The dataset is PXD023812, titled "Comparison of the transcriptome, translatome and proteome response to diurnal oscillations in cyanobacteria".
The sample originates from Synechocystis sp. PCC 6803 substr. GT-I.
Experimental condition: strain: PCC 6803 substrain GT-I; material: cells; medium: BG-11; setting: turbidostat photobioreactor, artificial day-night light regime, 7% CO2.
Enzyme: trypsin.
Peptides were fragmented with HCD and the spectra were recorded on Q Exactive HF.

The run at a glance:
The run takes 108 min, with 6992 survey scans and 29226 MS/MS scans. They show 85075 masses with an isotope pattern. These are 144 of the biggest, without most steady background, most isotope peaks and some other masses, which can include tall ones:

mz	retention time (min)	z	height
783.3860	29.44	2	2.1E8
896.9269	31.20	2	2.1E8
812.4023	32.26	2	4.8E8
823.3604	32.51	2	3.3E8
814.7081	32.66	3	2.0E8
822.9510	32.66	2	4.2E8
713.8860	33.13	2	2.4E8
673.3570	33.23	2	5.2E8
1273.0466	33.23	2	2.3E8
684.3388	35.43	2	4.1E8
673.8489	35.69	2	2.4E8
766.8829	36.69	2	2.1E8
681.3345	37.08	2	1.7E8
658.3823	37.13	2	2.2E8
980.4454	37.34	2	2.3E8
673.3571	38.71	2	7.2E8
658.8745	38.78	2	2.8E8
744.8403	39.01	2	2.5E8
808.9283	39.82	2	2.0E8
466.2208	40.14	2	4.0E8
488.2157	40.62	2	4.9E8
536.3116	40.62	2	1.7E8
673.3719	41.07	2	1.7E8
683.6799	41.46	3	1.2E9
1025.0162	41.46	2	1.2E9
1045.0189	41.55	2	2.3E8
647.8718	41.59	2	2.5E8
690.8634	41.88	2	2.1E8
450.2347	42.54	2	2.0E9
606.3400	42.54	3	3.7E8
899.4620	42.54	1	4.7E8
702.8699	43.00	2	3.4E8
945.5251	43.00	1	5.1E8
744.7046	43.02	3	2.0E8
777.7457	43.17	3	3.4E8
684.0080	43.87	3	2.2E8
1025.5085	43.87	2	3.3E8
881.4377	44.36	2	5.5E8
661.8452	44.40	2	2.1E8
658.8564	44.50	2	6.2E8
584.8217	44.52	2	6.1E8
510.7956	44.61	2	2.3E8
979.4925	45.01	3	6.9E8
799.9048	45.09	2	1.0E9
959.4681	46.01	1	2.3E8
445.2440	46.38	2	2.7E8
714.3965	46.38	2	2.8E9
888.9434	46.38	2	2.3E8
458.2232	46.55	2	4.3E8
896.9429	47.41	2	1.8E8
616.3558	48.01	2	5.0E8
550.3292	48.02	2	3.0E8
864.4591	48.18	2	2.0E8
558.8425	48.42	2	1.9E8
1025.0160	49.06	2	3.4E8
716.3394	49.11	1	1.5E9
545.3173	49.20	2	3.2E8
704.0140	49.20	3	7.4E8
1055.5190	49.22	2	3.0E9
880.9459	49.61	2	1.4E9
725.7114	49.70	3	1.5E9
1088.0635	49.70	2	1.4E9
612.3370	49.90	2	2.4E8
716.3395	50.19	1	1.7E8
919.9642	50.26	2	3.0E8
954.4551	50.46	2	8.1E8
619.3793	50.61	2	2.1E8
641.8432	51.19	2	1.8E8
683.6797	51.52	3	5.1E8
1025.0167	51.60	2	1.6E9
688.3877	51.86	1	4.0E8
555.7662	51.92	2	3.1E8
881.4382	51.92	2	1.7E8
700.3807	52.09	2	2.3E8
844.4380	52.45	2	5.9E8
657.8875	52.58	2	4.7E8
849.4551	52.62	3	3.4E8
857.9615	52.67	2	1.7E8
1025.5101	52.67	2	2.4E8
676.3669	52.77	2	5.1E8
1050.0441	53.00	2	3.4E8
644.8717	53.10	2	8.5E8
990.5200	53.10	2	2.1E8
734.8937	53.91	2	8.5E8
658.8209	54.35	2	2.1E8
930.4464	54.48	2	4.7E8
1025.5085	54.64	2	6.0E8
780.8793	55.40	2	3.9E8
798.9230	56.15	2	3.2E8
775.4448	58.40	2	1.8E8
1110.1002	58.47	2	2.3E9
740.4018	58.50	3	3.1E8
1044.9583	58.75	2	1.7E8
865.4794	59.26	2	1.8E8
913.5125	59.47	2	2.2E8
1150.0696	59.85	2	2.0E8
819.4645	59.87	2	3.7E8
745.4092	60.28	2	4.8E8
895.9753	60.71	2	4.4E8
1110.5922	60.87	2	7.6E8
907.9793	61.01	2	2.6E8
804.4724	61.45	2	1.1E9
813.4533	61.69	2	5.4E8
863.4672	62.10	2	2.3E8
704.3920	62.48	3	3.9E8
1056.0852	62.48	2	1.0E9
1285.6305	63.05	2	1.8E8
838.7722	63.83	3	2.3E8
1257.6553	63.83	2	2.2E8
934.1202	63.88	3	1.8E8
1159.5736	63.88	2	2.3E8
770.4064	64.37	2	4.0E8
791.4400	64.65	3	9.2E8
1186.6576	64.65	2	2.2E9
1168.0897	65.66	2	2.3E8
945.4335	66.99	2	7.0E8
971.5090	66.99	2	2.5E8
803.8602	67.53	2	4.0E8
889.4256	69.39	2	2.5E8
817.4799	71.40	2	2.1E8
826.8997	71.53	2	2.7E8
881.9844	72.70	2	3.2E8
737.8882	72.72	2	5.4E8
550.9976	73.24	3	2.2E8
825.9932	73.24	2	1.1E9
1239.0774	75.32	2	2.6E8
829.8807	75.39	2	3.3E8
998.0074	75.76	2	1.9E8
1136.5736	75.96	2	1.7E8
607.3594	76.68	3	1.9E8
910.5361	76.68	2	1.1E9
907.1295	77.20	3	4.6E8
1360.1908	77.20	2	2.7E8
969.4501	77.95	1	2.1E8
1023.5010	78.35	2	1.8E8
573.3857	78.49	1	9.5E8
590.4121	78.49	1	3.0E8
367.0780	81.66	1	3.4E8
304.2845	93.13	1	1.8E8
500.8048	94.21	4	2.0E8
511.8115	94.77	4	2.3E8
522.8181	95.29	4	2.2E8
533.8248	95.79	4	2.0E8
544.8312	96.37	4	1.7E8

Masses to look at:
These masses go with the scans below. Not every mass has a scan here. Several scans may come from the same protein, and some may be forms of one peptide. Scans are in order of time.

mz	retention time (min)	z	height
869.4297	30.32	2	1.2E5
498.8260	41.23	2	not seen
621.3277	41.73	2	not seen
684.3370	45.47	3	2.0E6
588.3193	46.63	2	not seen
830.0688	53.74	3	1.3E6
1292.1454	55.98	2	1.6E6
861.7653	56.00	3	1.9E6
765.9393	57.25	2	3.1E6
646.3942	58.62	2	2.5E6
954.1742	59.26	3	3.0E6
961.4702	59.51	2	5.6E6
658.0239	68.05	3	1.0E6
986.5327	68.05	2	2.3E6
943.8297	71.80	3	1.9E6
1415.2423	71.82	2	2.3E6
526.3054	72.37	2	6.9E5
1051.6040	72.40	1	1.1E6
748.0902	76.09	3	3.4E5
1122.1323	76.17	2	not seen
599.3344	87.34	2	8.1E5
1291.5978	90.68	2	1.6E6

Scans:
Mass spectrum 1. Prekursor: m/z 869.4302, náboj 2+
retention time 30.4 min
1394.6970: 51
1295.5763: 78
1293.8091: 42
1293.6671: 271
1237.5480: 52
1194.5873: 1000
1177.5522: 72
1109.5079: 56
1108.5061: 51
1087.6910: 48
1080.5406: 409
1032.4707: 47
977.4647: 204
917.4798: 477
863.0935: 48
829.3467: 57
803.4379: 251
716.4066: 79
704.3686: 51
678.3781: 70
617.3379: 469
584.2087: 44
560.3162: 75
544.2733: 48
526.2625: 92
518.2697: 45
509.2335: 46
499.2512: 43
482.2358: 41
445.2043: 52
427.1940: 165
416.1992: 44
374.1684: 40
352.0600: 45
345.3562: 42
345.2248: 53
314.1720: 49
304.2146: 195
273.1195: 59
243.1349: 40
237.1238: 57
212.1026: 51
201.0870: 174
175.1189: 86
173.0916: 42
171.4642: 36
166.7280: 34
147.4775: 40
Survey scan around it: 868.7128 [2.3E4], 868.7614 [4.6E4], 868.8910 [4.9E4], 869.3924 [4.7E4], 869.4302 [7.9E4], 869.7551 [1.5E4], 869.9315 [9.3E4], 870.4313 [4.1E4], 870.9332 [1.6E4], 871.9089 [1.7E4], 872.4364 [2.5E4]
Fragment annotation:
175.1189  y1
345.2248  y3
560.3162  y6
617.3379  y7
716.4066  y8
803.4379  y9
917.4798  y10
1080.5406  y11
1194.5873  y12
1293.6671  y13
1394.6970  y14
173.0916  b2
445.2043  b5
544.2733  b6
1177.5522  y12-17
212.1026  b3-18
427.1940  b5-18
526.2625  b6-18
273.1195  int. TGN
374.1684  int. TGNT
Interpretation: ATGNTVNYNSVGSGAGIR
Confidence: 0.99
Not ruled out: nothing close
From: Phosphate-binding protein (pstS, P73785)

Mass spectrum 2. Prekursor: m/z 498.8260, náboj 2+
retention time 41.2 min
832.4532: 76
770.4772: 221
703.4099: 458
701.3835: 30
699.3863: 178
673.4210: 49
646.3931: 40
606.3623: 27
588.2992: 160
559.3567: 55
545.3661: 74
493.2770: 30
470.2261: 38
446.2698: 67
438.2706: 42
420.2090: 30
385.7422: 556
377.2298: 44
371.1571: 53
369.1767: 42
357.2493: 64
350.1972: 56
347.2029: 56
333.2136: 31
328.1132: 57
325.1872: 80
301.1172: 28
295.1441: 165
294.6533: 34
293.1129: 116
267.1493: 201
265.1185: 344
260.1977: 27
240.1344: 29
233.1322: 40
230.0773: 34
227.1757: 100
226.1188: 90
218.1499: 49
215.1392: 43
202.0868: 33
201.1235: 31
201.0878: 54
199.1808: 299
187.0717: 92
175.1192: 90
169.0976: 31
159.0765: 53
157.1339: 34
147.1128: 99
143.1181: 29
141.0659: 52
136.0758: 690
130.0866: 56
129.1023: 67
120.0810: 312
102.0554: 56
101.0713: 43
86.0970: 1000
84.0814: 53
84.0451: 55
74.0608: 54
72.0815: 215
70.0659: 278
Fragment annotation:
147.1128  y1
333.2136  y3
545.3661  y5
673.4210  y6
770.4772  y7
385.7422  y7^2+
227.1757  b2
129.1023  y1-18
130.0866  y1-17
215.1392  y4-17^2+
377.2298  y7-17^2+
199.1808  a2
325.1872  int. PQV
438.2706  int. LPQV
70.0659  imm(P)
72.0815  imm(V)
84.0451  imm(Q-17)
84.0814  imm(K-17)
86.0970  imm(L/I)
101.0713  imm(Q)
Interpretation: ILPQVISVK
Confidence: 0.99
Not ruled out: nothing close
From: CRISPR-associated protein Csc3 (slr7011, Q6ZEI7)

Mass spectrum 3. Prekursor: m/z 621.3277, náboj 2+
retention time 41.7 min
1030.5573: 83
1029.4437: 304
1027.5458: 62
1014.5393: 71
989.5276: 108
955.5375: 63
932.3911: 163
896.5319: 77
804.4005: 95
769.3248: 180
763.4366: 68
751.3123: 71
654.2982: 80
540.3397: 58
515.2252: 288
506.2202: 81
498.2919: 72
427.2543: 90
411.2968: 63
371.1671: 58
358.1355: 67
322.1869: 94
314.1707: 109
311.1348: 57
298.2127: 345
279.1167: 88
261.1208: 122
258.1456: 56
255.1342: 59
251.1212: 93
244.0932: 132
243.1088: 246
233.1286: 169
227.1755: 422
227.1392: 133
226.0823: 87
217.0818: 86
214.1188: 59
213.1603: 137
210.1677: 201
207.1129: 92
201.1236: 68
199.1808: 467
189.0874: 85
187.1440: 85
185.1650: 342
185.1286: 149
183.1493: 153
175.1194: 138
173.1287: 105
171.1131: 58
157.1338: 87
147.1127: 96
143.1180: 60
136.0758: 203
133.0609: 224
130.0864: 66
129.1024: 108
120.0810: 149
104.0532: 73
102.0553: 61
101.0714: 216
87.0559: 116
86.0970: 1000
Fragment annotation:
133.0609  y1
261.1208  y2
227.1755  b2
298.2127  b3
411.2968  b4
540.3397  b5
243.1088  y2-18
244.0932  y2-17
358.1355  y3-17
199.1808  a2
314.1707  int. ALE
371.1671  int. QQN
427.2543  int. LALE
86.0970  imm(L/I)
87.0559  imm(N)
101.0714  imm(Q)
102.0553  imm(E)
Interpretation: LLALEAQQNQN
Confidence: 0.99
Not ruled out: nothing close
From: CRISPR-associated protein Csc3 (slr7011, Q6ZEI7)

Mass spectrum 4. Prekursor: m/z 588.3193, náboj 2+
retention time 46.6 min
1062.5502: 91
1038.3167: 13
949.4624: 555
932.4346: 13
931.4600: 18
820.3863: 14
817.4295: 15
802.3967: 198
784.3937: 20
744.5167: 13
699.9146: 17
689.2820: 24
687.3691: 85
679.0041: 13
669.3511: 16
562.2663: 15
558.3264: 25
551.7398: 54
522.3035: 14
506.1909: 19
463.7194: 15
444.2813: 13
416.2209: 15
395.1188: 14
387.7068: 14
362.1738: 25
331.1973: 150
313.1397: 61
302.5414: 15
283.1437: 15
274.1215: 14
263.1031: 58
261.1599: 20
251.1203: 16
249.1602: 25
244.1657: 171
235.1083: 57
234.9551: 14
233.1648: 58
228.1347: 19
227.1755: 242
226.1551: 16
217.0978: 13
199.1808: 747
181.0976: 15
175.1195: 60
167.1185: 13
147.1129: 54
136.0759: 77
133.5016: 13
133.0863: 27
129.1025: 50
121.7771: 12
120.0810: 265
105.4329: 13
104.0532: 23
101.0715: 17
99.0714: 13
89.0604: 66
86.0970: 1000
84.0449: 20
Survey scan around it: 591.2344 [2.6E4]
Fragment annotation:
147.1129  y1
244.1657  y2
331.1973  y3
444.2813  y4
558.3264  y5
687.3691  y6
802.3967  y7
949.4624  y8
1062.5502  y9
227.1755  b2
129.1025  y1-18
226.1551  y2-18
669.3511  y6-18
931.4600  y8-18
932.4346  y8-17
199.1808  a2
228.1347  int. NL
233.1648  int. LF-28
235.1083  int. FD-28
261.1599  int. LF
263.1031  int. FD
506.1909  int. FDEN
84.0449  imm(E-18)
86.0970  imm(L/I)
120.0810  imm(F)
Interpretation: LLFDENLSPK
Confidence: 0.99
Not ruled out: nothing close
From: Sll1400 protein (sll1400, P72615)

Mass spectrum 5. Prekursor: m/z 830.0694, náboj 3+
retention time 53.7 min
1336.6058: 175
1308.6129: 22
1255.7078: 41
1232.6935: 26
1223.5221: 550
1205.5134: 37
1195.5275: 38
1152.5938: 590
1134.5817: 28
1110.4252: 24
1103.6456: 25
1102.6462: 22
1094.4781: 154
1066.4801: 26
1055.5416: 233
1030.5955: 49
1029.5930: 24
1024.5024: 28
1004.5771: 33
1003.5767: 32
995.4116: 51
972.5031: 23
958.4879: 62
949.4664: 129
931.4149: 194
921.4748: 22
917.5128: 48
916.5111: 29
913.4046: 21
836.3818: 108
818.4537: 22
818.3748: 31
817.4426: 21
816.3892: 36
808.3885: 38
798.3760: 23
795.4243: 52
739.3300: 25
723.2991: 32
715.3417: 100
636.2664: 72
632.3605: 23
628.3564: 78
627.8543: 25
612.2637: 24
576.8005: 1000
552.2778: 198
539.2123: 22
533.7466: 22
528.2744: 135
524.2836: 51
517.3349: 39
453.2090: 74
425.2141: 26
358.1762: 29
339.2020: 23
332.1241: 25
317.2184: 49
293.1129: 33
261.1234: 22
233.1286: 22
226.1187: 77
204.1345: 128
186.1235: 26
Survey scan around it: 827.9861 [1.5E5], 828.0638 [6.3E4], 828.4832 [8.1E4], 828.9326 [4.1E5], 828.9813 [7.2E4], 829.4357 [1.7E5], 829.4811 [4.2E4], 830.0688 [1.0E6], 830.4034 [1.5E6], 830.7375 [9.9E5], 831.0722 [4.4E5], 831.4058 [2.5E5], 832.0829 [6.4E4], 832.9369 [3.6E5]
Fragment annotation:
204.1345  y2
317.2184  y3
517.3349  y5
632.3605  y6
795.4243  y7
958.4879  y8
1055.5416  y9
528.2744  y9^2+
1152.5938  y10
576.8005  y10^2+
453.2090  b4
552.2778  b5
715.3417  b6
358.1762  b6^2+
816.3892  b7
931.4149  b8
1094.4781  b9
1223.5221  b10
612.2637  b10^2+
1336.6058  b11
186.1235  y2-18
1134.5817  y10-18
798.3760  b7-18
913.4046  b8-18
1205.5134  b10-18
425.2141  a4
524.2836  a5
1066.4801  a9
1195.5275  a10
1308.6129  a11
233.1286  int. PY-28
261.1234  int. PY
293.1129  int. YE
539.2123  int. PYYD
636.2664  int. PPYYD
723.2991  int. PPYYDS
739.3300  int. PYYDSL
Interpretation: IDSHVYTDYEIPPYYDSLIGK
Confidence: 0.99
Not ruled out: nothing close
From: Biotin carboxylase (accC, Q55160)

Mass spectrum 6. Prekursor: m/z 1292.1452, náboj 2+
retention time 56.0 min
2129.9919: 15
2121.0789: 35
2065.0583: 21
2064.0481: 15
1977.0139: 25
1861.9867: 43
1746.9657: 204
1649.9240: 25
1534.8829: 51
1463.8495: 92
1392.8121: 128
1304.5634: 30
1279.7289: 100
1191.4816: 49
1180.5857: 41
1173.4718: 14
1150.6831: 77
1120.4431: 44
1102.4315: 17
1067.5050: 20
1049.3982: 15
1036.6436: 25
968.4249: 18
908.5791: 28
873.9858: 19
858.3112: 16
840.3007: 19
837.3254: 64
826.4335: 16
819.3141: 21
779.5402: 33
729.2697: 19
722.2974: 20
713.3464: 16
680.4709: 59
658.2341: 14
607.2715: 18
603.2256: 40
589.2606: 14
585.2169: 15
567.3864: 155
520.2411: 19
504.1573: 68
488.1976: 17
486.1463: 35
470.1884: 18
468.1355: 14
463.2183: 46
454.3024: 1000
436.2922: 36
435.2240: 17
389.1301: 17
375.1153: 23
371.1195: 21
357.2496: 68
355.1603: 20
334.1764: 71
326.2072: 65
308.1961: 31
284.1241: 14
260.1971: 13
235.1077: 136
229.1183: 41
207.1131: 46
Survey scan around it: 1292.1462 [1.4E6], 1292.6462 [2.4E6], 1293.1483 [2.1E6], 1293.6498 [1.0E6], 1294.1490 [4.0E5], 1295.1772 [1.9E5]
Fragment annotation:
260.1971  y2
357.2496  y3
454.3024  y4
567.3864  y5
680.4709  y6
779.5402  y7
908.5791  y8
1036.6436  y9
1150.6831  y10
1279.7289  y11
1392.8121  y12
1463.8495  y13
1534.8829  y14
1649.9240  y15
1746.9657  y16
873.9858  y16^2+
1861.9867  y17
1977.0139  y18
2064.0481  y19
2121.0789  y20
235.1077  b2
334.1764  b3
463.2183  b4
520.2411  b5
607.2715  b6
722.2974  b7
837.3254  b8
1049.3982  b10
1120.4431  b11
1191.4816  b12
1304.5634  b13
2129.9919  b20
436.2922  y4-18
589.2606  b6-18
819.3141  b8-18
1102.4315  b11-18
1173.4718  b12-18
207.1131  a2
435.2240  a4
229.1183  int. VE
284.1241  int. PDA
308.1961  int. LPP
355.1603  int. PDAA
375.1153  int. GSDD
389.1301  int. EGSD
2065.0583  y19 isotope
Interpretation: AYVEGSDDPDAALENQEVILPPLK
Confidence: 0.99
Not ruled out: nothing close
From: DNA topoisomerase 1 (topA, P73810)

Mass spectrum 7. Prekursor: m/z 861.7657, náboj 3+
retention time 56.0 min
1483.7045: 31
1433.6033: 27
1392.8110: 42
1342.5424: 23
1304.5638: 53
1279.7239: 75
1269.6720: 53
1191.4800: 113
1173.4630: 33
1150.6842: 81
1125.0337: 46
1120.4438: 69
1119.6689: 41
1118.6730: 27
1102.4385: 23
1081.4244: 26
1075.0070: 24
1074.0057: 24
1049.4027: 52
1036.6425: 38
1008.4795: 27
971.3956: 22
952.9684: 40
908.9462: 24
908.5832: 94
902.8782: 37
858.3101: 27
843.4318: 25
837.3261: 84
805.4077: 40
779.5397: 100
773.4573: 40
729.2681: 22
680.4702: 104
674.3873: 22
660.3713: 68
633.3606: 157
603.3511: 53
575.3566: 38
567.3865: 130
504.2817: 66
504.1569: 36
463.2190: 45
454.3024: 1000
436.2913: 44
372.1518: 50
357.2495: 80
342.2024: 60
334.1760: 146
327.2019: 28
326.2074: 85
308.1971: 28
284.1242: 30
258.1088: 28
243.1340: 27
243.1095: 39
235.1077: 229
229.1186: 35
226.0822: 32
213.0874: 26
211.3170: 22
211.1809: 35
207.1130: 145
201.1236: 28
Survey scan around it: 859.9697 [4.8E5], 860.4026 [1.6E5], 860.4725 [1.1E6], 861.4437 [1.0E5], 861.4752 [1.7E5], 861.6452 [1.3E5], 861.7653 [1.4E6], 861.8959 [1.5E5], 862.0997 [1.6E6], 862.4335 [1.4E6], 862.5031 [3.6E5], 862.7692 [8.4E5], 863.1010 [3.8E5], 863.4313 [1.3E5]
Same neutral mass as scan 6, at another charge and at about the same time. Recurring here: scan 6's y5, y6, y7, y8, y9, y10, y11 and y12.
Fragment annotation:
357.2495  y3
454.3024  y4
567.3865  y5
680.4702  y6
779.5397  y7
908.5832  y8
1036.6425  y9
1150.6842  y10
1279.7239  y11
1392.8110  y12
235.1077  b2
334.1760  b3
463.2190  b4
837.3261  b8
1049.4027  b10
1120.4438  b11
1191.4800  b12
1304.5638  b13
1433.6033  b14
436.2913  y4-18
1102.4385  b11-18
1173.4630  b12-18
207.1130  a2
201.1236  int. VE-28
213.0874  int. DP
229.1186  int. VE
243.1095  int. NQ
243.1340  int. LE
258.1088  int. QE
284.1242  int. PDA
308.1971  int. LPP
342.2024  int. EVI
372.1518  int. ENQ
Interpretation: AYVEGSDDPDAALENQEVILPPLK
Confidence: 0.99
Not ruled out: nothing close
From: DNA topoisomerase 1 (topA, P73810)

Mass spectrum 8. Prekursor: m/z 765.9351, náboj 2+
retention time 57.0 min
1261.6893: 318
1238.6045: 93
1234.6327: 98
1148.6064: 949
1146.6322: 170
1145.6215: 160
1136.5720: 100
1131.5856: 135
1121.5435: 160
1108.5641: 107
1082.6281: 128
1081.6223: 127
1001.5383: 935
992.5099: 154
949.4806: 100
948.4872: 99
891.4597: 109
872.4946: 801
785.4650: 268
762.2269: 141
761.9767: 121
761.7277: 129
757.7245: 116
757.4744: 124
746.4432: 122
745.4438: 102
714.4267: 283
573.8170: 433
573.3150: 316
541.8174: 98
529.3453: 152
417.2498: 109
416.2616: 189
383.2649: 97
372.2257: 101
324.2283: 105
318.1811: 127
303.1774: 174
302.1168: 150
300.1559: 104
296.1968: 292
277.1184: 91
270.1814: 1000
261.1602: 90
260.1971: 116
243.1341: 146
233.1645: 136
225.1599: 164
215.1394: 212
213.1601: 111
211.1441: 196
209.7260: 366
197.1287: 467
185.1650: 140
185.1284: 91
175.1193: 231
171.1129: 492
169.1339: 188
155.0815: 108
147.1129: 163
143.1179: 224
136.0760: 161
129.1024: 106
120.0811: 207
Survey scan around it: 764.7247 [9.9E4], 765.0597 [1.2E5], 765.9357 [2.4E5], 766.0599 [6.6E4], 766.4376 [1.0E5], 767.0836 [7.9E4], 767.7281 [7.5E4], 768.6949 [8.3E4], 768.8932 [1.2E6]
Fragment annotation:
175.1193  y1
303.1774  y2
416.2616  y3
529.3453  y4
714.4267  y6
785.4650  y7
872.4946  y8
1001.5383  y9
1148.6064  y10
1261.6893  y11
171.1129  b2
270.1814  b3
383.2649  b4
1131.5856  y10-17
143.1179  a2
185.1284  int. AL
185.1650  int. IV-28
213.1601  int. IV
233.1645  int. LF-28
261.1602  int. LF
277.1184  int. FE
120.0811  imm(F)
Interpretation: GIVLFESANALIQR
Confidence: 0.99
Not ruled out: nothing close
From: Slr0731 protein (slr0731, P72675)

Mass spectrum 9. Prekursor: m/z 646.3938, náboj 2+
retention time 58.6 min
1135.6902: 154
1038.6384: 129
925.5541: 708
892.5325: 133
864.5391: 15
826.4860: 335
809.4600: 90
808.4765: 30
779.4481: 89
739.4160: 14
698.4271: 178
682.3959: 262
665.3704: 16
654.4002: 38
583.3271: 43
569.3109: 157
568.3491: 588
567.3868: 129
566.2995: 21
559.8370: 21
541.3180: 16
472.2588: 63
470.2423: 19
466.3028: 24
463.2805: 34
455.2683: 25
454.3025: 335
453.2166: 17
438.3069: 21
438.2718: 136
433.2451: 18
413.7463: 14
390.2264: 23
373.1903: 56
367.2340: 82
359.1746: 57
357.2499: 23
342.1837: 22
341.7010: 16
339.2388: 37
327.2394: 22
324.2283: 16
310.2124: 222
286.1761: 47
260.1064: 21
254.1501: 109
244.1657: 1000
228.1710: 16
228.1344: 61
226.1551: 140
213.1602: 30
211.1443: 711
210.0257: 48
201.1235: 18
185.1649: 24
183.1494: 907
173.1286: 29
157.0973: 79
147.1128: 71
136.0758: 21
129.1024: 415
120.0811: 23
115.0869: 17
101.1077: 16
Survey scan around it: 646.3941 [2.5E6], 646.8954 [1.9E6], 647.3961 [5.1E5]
Fragment annotation:
147.1128  y1
244.1657  y2
357.2499  y3
454.3025  y4
567.3868  y5
698.4271  y6
826.4860  y7
413.7463  y7^2+
925.5541  y8
463.2805  y8^2+
1038.6384  y9
1135.6902  y10
568.3491  y10^2+
157.0973  b2
254.1501  b3
367.2340  b4
466.3028  b5
339.2388  y3-18
809.4600  y7-17
559.8370  y10-17^2+
129.1024  a2
226.1551  a3
438.3069  a5
183.1494  int. PI-28
185.1649  int. IV-28
211.1443  int. PI
213.1602  int. IV
228.1344  int. VQ
260.1064  int. QM
310.2124  int. VPI
324.2283  int. LPI
342.1837  int. MLP
359.1746  int. VQM
373.1903  int. QML
438.2718  int. PIVQ
455.2683  int. MLPI
470.2423  int. QMLP
472.2588  int. IVQM
569.3109  int. PIVQM
682.3959  int. PIVQML
101.1077  imm(K)
Interpretation: GVPIVQMLPIPK
Confidence: 0.99
Not ruled out: nothing close
From: DNA gyrase subunit A (gyrA, Q55738)

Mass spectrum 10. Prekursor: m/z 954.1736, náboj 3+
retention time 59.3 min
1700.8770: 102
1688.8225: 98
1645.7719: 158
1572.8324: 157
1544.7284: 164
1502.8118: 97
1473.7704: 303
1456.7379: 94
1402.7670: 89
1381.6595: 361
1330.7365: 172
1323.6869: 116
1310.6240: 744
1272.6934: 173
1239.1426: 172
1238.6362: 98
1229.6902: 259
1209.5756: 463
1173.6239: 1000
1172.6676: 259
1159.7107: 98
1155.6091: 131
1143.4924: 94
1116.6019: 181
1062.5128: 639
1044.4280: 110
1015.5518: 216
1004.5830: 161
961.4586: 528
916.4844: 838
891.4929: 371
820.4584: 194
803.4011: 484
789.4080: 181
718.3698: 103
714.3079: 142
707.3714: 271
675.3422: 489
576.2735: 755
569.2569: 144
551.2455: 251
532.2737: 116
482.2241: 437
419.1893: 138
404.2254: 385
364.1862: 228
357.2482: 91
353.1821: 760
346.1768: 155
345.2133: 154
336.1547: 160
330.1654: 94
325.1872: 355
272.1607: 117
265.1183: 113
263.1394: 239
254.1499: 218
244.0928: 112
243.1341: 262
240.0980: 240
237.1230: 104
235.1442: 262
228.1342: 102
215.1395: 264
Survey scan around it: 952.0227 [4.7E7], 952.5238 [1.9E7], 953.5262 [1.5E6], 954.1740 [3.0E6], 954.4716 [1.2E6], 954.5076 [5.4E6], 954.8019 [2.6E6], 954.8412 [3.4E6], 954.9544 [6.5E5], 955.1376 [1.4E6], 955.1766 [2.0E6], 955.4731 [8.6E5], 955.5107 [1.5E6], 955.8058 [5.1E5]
Fragment annotation:
345.2133  y3
707.3714  y6
820.4584  y7
891.4929  y8
1004.5830  y9
1172.6676  y11
1229.6902  y12
1330.7365  y13
1502.8118  y15
1238.6362  y24^2+
1323.6869  y26^2+
916.4844  y27^3+
215.1395  b2
272.1607  b3
254.1499  b3-18
1239.1426  y24^2+ isotope
Interpretation: ITGLSGLTDSHYLTATGPAIAIFTNPTK
Confidence: 0.90
Not ruled out: nothing close
From: Slr8030 protein (slr8030, Q6ZE62)

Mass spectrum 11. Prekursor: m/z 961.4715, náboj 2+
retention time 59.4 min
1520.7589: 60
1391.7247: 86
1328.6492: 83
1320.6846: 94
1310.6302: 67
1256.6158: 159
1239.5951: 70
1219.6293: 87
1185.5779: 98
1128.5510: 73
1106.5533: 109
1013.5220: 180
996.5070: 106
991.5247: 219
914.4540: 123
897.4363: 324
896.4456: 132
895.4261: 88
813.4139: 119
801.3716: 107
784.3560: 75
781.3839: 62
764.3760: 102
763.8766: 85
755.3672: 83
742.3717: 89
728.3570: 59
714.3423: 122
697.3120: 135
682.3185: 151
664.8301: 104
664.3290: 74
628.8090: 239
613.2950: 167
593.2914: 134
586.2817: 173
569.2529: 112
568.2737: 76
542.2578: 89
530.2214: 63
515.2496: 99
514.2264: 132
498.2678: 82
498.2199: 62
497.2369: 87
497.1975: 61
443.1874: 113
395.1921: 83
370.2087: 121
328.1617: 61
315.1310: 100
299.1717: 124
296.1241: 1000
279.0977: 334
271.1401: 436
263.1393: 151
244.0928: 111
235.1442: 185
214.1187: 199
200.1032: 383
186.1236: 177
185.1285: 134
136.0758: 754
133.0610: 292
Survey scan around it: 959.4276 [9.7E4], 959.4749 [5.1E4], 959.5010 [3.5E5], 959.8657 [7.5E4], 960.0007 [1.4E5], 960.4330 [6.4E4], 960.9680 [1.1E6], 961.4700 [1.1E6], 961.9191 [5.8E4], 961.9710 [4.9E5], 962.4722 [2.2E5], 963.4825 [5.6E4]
Fragment annotation:
682.3185  y5
781.3839  y6
991.5247  y8
1106.5533  y9
1219.6293  y10
1320.6846  y11
1391.7247  y12
1520.7589  y13
214.1187  b2
271.1401  b3
186.1236  a2
136.0758  imm(Y)
Interpretation: NVGMEATIDPIVWDYAK
Confidence: 0.99
Not ruled out: nothing close
From: Sll1400 protein (sll1400, P72615)

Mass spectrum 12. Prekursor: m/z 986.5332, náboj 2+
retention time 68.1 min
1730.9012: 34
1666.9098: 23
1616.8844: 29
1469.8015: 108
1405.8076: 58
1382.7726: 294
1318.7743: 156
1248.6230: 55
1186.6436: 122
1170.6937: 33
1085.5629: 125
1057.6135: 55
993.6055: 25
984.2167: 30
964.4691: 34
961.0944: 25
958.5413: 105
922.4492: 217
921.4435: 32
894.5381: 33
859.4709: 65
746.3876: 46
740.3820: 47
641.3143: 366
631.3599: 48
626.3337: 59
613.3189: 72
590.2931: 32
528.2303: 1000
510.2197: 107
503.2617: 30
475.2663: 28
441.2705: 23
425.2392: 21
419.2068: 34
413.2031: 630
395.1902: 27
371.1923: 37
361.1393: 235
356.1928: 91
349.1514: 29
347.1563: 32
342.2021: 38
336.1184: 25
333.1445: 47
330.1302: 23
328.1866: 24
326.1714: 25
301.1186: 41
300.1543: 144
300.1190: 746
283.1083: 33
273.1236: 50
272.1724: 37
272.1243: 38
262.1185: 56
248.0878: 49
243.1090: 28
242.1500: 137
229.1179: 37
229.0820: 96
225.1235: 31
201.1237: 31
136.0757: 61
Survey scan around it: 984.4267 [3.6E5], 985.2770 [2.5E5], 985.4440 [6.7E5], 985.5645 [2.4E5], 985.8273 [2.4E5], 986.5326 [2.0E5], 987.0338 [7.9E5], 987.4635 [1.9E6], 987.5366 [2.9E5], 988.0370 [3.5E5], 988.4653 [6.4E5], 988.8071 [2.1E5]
Fragment annotation:
272.1724  y2
419.2068  y3
631.3599  y5
746.3876  y6
859.4709  y7
958.5413  y8
1057.6135  y9
1170.6937  y10
1382.7726  y12
1469.8015  y13
1616.8844  y14
1730.9012  y15
242.1500  b2
356.1928  b3
503.2617  b4
590.2931  b5
894.5381  y8-64
993.6055  y9-64
1318.7743  y12-64
1405.8076  y13-64
1666.9098  y15-64
225.1235  b2-17
475.2663  a4
Interpretation: LQNFSPDLVVLDIVM(+15.99)PR
Confidence: 0.99
Not ruled out: nothing close
From: CheY subfamily (slr1042, P73006)

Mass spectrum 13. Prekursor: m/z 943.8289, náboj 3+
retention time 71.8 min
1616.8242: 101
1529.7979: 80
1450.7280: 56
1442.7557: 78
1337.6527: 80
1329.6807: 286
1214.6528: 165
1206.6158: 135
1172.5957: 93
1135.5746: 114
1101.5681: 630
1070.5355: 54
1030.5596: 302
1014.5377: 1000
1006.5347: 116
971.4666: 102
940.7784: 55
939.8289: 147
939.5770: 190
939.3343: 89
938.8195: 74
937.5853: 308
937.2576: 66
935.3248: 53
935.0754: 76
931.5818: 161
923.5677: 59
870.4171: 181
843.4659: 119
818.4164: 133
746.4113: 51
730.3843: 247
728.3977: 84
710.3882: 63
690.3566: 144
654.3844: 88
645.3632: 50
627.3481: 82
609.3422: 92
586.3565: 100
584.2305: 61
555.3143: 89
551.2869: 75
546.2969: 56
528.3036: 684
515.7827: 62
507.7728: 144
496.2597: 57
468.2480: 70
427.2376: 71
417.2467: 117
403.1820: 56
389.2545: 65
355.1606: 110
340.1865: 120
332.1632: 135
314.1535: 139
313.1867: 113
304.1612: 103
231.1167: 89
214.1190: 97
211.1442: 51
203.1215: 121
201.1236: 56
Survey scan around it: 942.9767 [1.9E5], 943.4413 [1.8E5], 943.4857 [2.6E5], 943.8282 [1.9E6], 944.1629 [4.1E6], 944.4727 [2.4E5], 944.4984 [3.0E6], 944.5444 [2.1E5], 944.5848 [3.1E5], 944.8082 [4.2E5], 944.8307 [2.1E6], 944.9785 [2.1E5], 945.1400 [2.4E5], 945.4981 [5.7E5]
Fragment annotation:
304.1612  y2
417.2467  y3
690.3566  y5
818.4164  y6
1014.5377  y8
507.7728  y8^2+
1101.5681  y9
551.2869  y9^2+
1214.6528  y10
1329.6807  y11
1442.7557  y12
1529.7979  y13
1616.8242  y14
231.1167  b2
332.1632  b3
546.2969  b5
645.3632  b6
746.4113  b7
843.4659  b8
314.1535  b3-18
427.2376  b4-18
627.3481  b6-18
728.3977  b7-18
203.1215  a2
201.1236  int. VT
355.1606  int. PEQ
403.1820  int. SSLD
468.2480  int. PEQL
Interpretation: MVTITVTPEQLSSLDLSPVQSWLER
Confidence: 0.99
Not ruled out: nothing close
From: Slr1097 protein (slr1097, P72741)
Looks chimeric with: VNVIEVPNADADAALMAEYIGQQLER, 3+, precursor 943.81. Ions: b2 214.1190, b3 313.1867, b5 555.3143, b6 654.3844, y6 730.3843, y8 1006.5347, y9 1135.5746, y10 1206.6158, y11 1337.6527, y12 1450.7280

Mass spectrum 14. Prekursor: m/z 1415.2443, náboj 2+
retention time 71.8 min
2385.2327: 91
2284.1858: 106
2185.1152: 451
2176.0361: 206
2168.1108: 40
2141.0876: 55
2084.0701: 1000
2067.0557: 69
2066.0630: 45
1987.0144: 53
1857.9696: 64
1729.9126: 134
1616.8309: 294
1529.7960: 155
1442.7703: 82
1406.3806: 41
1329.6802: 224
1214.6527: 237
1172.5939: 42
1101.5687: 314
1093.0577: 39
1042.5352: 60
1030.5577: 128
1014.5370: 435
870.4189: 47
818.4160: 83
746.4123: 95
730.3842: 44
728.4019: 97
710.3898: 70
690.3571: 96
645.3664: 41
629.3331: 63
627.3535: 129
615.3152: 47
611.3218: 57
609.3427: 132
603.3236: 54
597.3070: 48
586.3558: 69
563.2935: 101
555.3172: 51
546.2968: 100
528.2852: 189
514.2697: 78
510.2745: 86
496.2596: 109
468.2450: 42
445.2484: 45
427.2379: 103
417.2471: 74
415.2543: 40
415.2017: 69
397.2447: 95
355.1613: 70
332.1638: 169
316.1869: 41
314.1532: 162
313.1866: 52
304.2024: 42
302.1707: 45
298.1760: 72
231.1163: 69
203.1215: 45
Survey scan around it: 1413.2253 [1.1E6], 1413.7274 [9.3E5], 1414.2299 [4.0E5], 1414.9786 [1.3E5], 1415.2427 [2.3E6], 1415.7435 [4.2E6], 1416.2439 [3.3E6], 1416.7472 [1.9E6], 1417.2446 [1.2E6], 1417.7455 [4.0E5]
Same neutral mass as scan 13, in a different charge state and at about the same time. Shared peaks include scan 13's y6, y8, y9, y10, y11, y12, y13 and y14.
Fragment annotation:
417.2471  y3
603.3236  y4
690.3571  y5
818.4160  y6
1014.5370  y8
1101.5687  y9
1214.6527  y10
1329.6802  y11
1442.7703  y12
1529.7960  y13
1616.8309  y14
1729.9126  y15
1857.9696  y16
1987.0144  y17
2084.0701  y18
1042.5352  y18^2+
2185.1152  y19
1093.0577  y19^2+
2284.1858  y20
2385.2327  y21
231.1163  b2
332.1638  b3
445.2484  b4
546.2968  b5
645.3664  b6
746.4123  b7
2066.0630  y18-18
2067.0557  y18-17
314.1532  b3-18
427.2379  b4-18
528.2852  b5-18
627.3535  b6-18
728.4019  b7-18
203.1215  a2
298.1760  int. VTP
302.1707  int. TVT
316.1869  int. TIT
355.1613  int. PEQ
397.2447  int. LSPV
415.2543  int. VTIT
468.2450  int. PEQL
Interpretation: MVTITVTPEQLSSLDLSPVQSWLER
Confidence: 0.99
Not ruled out: nothing close
From: Slr1097 protein (slr1097, P72741)
Looks chimeric with: VNVIEVPNADADAALMAEYIGQQLER, 2+, precursor 1415.21. Ions: b3 313.1866, b5 555.3172, y6 730.3842, y20 2176.0361

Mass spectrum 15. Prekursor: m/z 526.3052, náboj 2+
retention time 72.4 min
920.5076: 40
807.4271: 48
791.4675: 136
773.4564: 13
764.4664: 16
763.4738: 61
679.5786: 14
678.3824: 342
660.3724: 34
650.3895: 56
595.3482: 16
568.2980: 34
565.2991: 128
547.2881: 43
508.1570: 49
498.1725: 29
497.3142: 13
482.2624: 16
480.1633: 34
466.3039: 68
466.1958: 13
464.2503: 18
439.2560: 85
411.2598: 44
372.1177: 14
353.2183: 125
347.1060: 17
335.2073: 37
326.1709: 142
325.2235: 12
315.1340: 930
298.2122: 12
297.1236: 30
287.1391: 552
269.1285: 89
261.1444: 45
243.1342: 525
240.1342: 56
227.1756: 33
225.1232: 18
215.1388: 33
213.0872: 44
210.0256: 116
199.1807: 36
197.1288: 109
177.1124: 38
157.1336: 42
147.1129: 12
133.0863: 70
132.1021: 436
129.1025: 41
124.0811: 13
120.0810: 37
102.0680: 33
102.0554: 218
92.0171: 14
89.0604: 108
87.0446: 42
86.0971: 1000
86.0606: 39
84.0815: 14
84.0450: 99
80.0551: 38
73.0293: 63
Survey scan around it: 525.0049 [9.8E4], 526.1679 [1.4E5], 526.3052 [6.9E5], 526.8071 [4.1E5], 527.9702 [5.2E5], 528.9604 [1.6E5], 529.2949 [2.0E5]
Fragment annotation:
132.1021  y1
261.1444  y2
240.1342  b2
353.2183  b3
565.2991  b5
678.3824  b6
791.4675  b7
920.5076  b8
243.1342  y2-18
335.2073  b3-18
547.2881  b5-18
660.3724  b6-18
773.4564  b7-18
84.0450  a1
325.2235  a3
650.3895  a6
763.4738  a7
199.1807  int. LL-28
213.0872  int. PD
227.1756  int. LL
326.1709  int. LPD
439.2560  int. LPDL
568.2980  int. PDLLE
84.0815  imm(K-17)
86.0971  imm(L/I)
102.0554  imm(E)
Interpretation: (-17.03)-QKLPDLLEL
Confidence: 0.99
Not ruled out: nothing close
From: Antitoxin YefM (yefM, P58235)

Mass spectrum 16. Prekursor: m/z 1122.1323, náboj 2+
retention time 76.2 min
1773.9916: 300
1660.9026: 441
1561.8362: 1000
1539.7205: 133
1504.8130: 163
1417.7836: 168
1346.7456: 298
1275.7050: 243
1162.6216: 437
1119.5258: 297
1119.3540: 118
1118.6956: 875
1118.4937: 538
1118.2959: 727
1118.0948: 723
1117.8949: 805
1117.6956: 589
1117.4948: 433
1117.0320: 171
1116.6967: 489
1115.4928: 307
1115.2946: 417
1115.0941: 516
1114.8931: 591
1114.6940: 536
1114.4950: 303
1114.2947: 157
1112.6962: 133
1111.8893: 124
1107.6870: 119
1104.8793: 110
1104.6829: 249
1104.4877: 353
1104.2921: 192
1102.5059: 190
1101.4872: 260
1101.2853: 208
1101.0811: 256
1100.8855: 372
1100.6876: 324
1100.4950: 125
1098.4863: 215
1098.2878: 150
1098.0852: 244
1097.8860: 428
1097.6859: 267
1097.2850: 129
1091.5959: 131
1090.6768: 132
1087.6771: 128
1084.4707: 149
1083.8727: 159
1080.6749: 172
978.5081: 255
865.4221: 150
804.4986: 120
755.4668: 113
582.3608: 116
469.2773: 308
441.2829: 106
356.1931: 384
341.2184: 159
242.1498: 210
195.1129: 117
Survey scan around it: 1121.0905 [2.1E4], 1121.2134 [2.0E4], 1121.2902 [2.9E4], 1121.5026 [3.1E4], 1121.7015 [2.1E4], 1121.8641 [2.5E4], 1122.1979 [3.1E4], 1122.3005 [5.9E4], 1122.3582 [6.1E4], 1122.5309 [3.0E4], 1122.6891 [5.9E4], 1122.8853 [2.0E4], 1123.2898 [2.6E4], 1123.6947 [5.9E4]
Fragment annotation:
865.4221  y7
978.5081  y8
1162.6216  y10
1275.7050  y11
1346.7456  y12
1417.7836  y13
1504.8130  y14
1561.8362  y15
1660.9026  y16
1773.9916  y17
242.1498  b2
356.1931  b3
469.2773  b4
582.3608  b5
441.2829  a4
341.2184  int. NIL
Interpretation: LQNILVGSAAIAILNQLYGDR at M+1
Confidence: 0.99
Not ruled out: nothing close
From: Slr0731 protein (slr0731, P72675)

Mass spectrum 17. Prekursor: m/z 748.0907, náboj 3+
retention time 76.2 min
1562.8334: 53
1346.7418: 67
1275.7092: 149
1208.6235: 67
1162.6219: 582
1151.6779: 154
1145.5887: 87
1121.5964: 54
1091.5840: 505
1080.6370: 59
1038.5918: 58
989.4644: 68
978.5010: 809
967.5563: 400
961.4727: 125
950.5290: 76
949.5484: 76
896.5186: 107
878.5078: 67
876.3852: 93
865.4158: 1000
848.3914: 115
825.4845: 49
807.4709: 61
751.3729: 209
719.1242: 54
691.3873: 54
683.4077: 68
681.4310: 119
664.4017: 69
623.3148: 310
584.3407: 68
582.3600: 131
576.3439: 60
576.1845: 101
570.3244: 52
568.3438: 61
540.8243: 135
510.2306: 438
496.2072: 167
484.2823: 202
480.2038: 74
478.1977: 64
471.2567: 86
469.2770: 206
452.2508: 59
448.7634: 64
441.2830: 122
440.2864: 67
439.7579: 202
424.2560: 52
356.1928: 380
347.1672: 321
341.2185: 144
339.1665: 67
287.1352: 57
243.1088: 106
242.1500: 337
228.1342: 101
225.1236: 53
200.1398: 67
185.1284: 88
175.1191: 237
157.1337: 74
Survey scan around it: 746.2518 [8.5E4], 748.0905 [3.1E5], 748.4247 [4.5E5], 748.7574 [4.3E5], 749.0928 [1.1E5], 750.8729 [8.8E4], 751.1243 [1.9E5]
Fragment annotation:
175.1191  y1
347.1672  y3
510.2306  y4
623.3148  y5
751.3729  y6
865.4158  y7
978.5010  y8
1091.5840  y9
1162.6219  y10
1275.7092  y11
1346.7418  y12
242.1500  b2
356.1928  b3
469.2770  b4
582.3600  b5
681.4310  b6
825.4845  b8
896.5186  b9
967.5563  b10
1080.6370  b11
1151.6779  b12
848.3914  y7-17
961.4727  y8-17
1145.5887  y10-17
225.1236  b2-17
339.1665  b3-17
452.2508  b4-17
664.4017  b6-17
807.4709  b8-18
878.5078  b9-18
949.5484  b10-18
950.5290  b10-17
441.2830  a4
157.1337  int. AI-28
185.1284  int. AI
200.1398  int. NI-28
228.1342  int. NI
243.1088  int. QN
287.1352  int. GSAA
341.2185  int. NIL
440.2864  int. NILV
Interpretation: LQNILVGSAAIAILNQLYGDR
Confidence: 0.99
Not ruled out: nothing close
From: Slr0731 protein (slr0731, P72675)

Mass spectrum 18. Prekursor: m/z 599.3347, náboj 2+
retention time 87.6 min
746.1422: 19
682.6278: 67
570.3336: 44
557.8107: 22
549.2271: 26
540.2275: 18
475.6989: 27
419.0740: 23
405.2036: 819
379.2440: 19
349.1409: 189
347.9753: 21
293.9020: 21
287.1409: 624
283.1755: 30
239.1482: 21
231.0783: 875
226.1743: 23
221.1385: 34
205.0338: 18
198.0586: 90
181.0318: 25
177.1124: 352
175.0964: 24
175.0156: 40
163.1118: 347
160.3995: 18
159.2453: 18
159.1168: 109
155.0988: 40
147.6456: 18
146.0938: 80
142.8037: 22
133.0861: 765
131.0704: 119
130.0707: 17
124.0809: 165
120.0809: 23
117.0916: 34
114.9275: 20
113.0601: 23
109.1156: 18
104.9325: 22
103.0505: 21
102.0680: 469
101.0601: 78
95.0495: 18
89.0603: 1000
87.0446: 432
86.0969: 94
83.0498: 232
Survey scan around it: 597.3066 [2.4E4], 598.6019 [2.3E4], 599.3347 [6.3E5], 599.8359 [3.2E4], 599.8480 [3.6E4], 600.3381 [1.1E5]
Fragment annotation: none
Interpretation: no reliable match

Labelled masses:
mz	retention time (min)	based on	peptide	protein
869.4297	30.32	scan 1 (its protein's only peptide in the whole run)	ATGNTVNYNSVGSGAGIR	pstS (rests on one peptide)
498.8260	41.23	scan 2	ILPQVISVK	CRISPR-associated protein Csc3 (Q6ZEI7)
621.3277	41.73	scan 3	LLALEAQQNQN	CRISPR-associated protein Csc3 (Q6ZEI7)
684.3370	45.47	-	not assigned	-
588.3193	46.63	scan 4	LLFDENLSPK	Sll1400 protein (P72615)
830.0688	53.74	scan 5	IDSHVYTDYEIPPYYDSLIGK	accC
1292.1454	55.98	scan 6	AYVEGSDDPDAALENQEVILPPLK	topA
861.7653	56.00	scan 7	AYVEGSDDPDAALENQEVILPPLK	topA
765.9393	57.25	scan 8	GIVLFESANALIQR	Slr0731 protein (P72675)
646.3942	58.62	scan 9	GVPIVQMLPIPK	gyrA
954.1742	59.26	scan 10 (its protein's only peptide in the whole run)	ITGLSGLTDSHYLTATGPAIAIFTNPTK	Slr8030 protein (Q6ZE62) (rests on one peptide)
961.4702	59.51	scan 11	NVGMEATIDPIVWDYAK	Sll1400 protein (P72615)
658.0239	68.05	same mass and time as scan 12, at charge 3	LQNFSPDLVVLDIVM(+15.99)PR	CheY subfamily (P73006)
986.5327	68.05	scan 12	LQNFSPDLVVLDIVM(+15.99)PR	CheY subfamily (P73006)
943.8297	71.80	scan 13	MVTITVTPEQLSSLDLSPVQSWLER	Slr1097 protein (P72741)
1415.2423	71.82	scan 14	MVTITVTPEQLSSLDLSPVQSWLER	Slr1097 protein (P72741)
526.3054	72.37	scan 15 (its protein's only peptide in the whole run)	(-17.03)-QKLPDLLEL	yefM (rests on one peptide)
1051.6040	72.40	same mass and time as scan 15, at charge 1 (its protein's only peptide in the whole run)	(-17.03)-QKLPDLLEL	yefM (rests on one peptide)
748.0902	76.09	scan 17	LQNILVGSAAIAILNQLYGDR	Slr0731 protein (P72675)
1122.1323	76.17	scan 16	LQNILVGSAAIAILNQLYGDR at M+1	Slr0731 protein (P72675)
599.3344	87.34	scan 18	not assigned	-
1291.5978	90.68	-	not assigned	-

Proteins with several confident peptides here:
- Scans 2 and 3: 2 peptides of CRISPR-associated protein Csc3 (slr7011, Q6ZEI7). These scans cover residues 346-354 and 965-975 of its 975 residues.
- Scans 4 and 11: 2 peptides of Sll1400 protein (sll1400, P72615). These scans cover residues 3-12 and 29-45 of its 113 residues.
- Scans 8, 16 and 17: 2 peptides of Slr0731 protein (slr0731, P72675). These scans cover residues 285-305 and 341-354 of its 402 residues.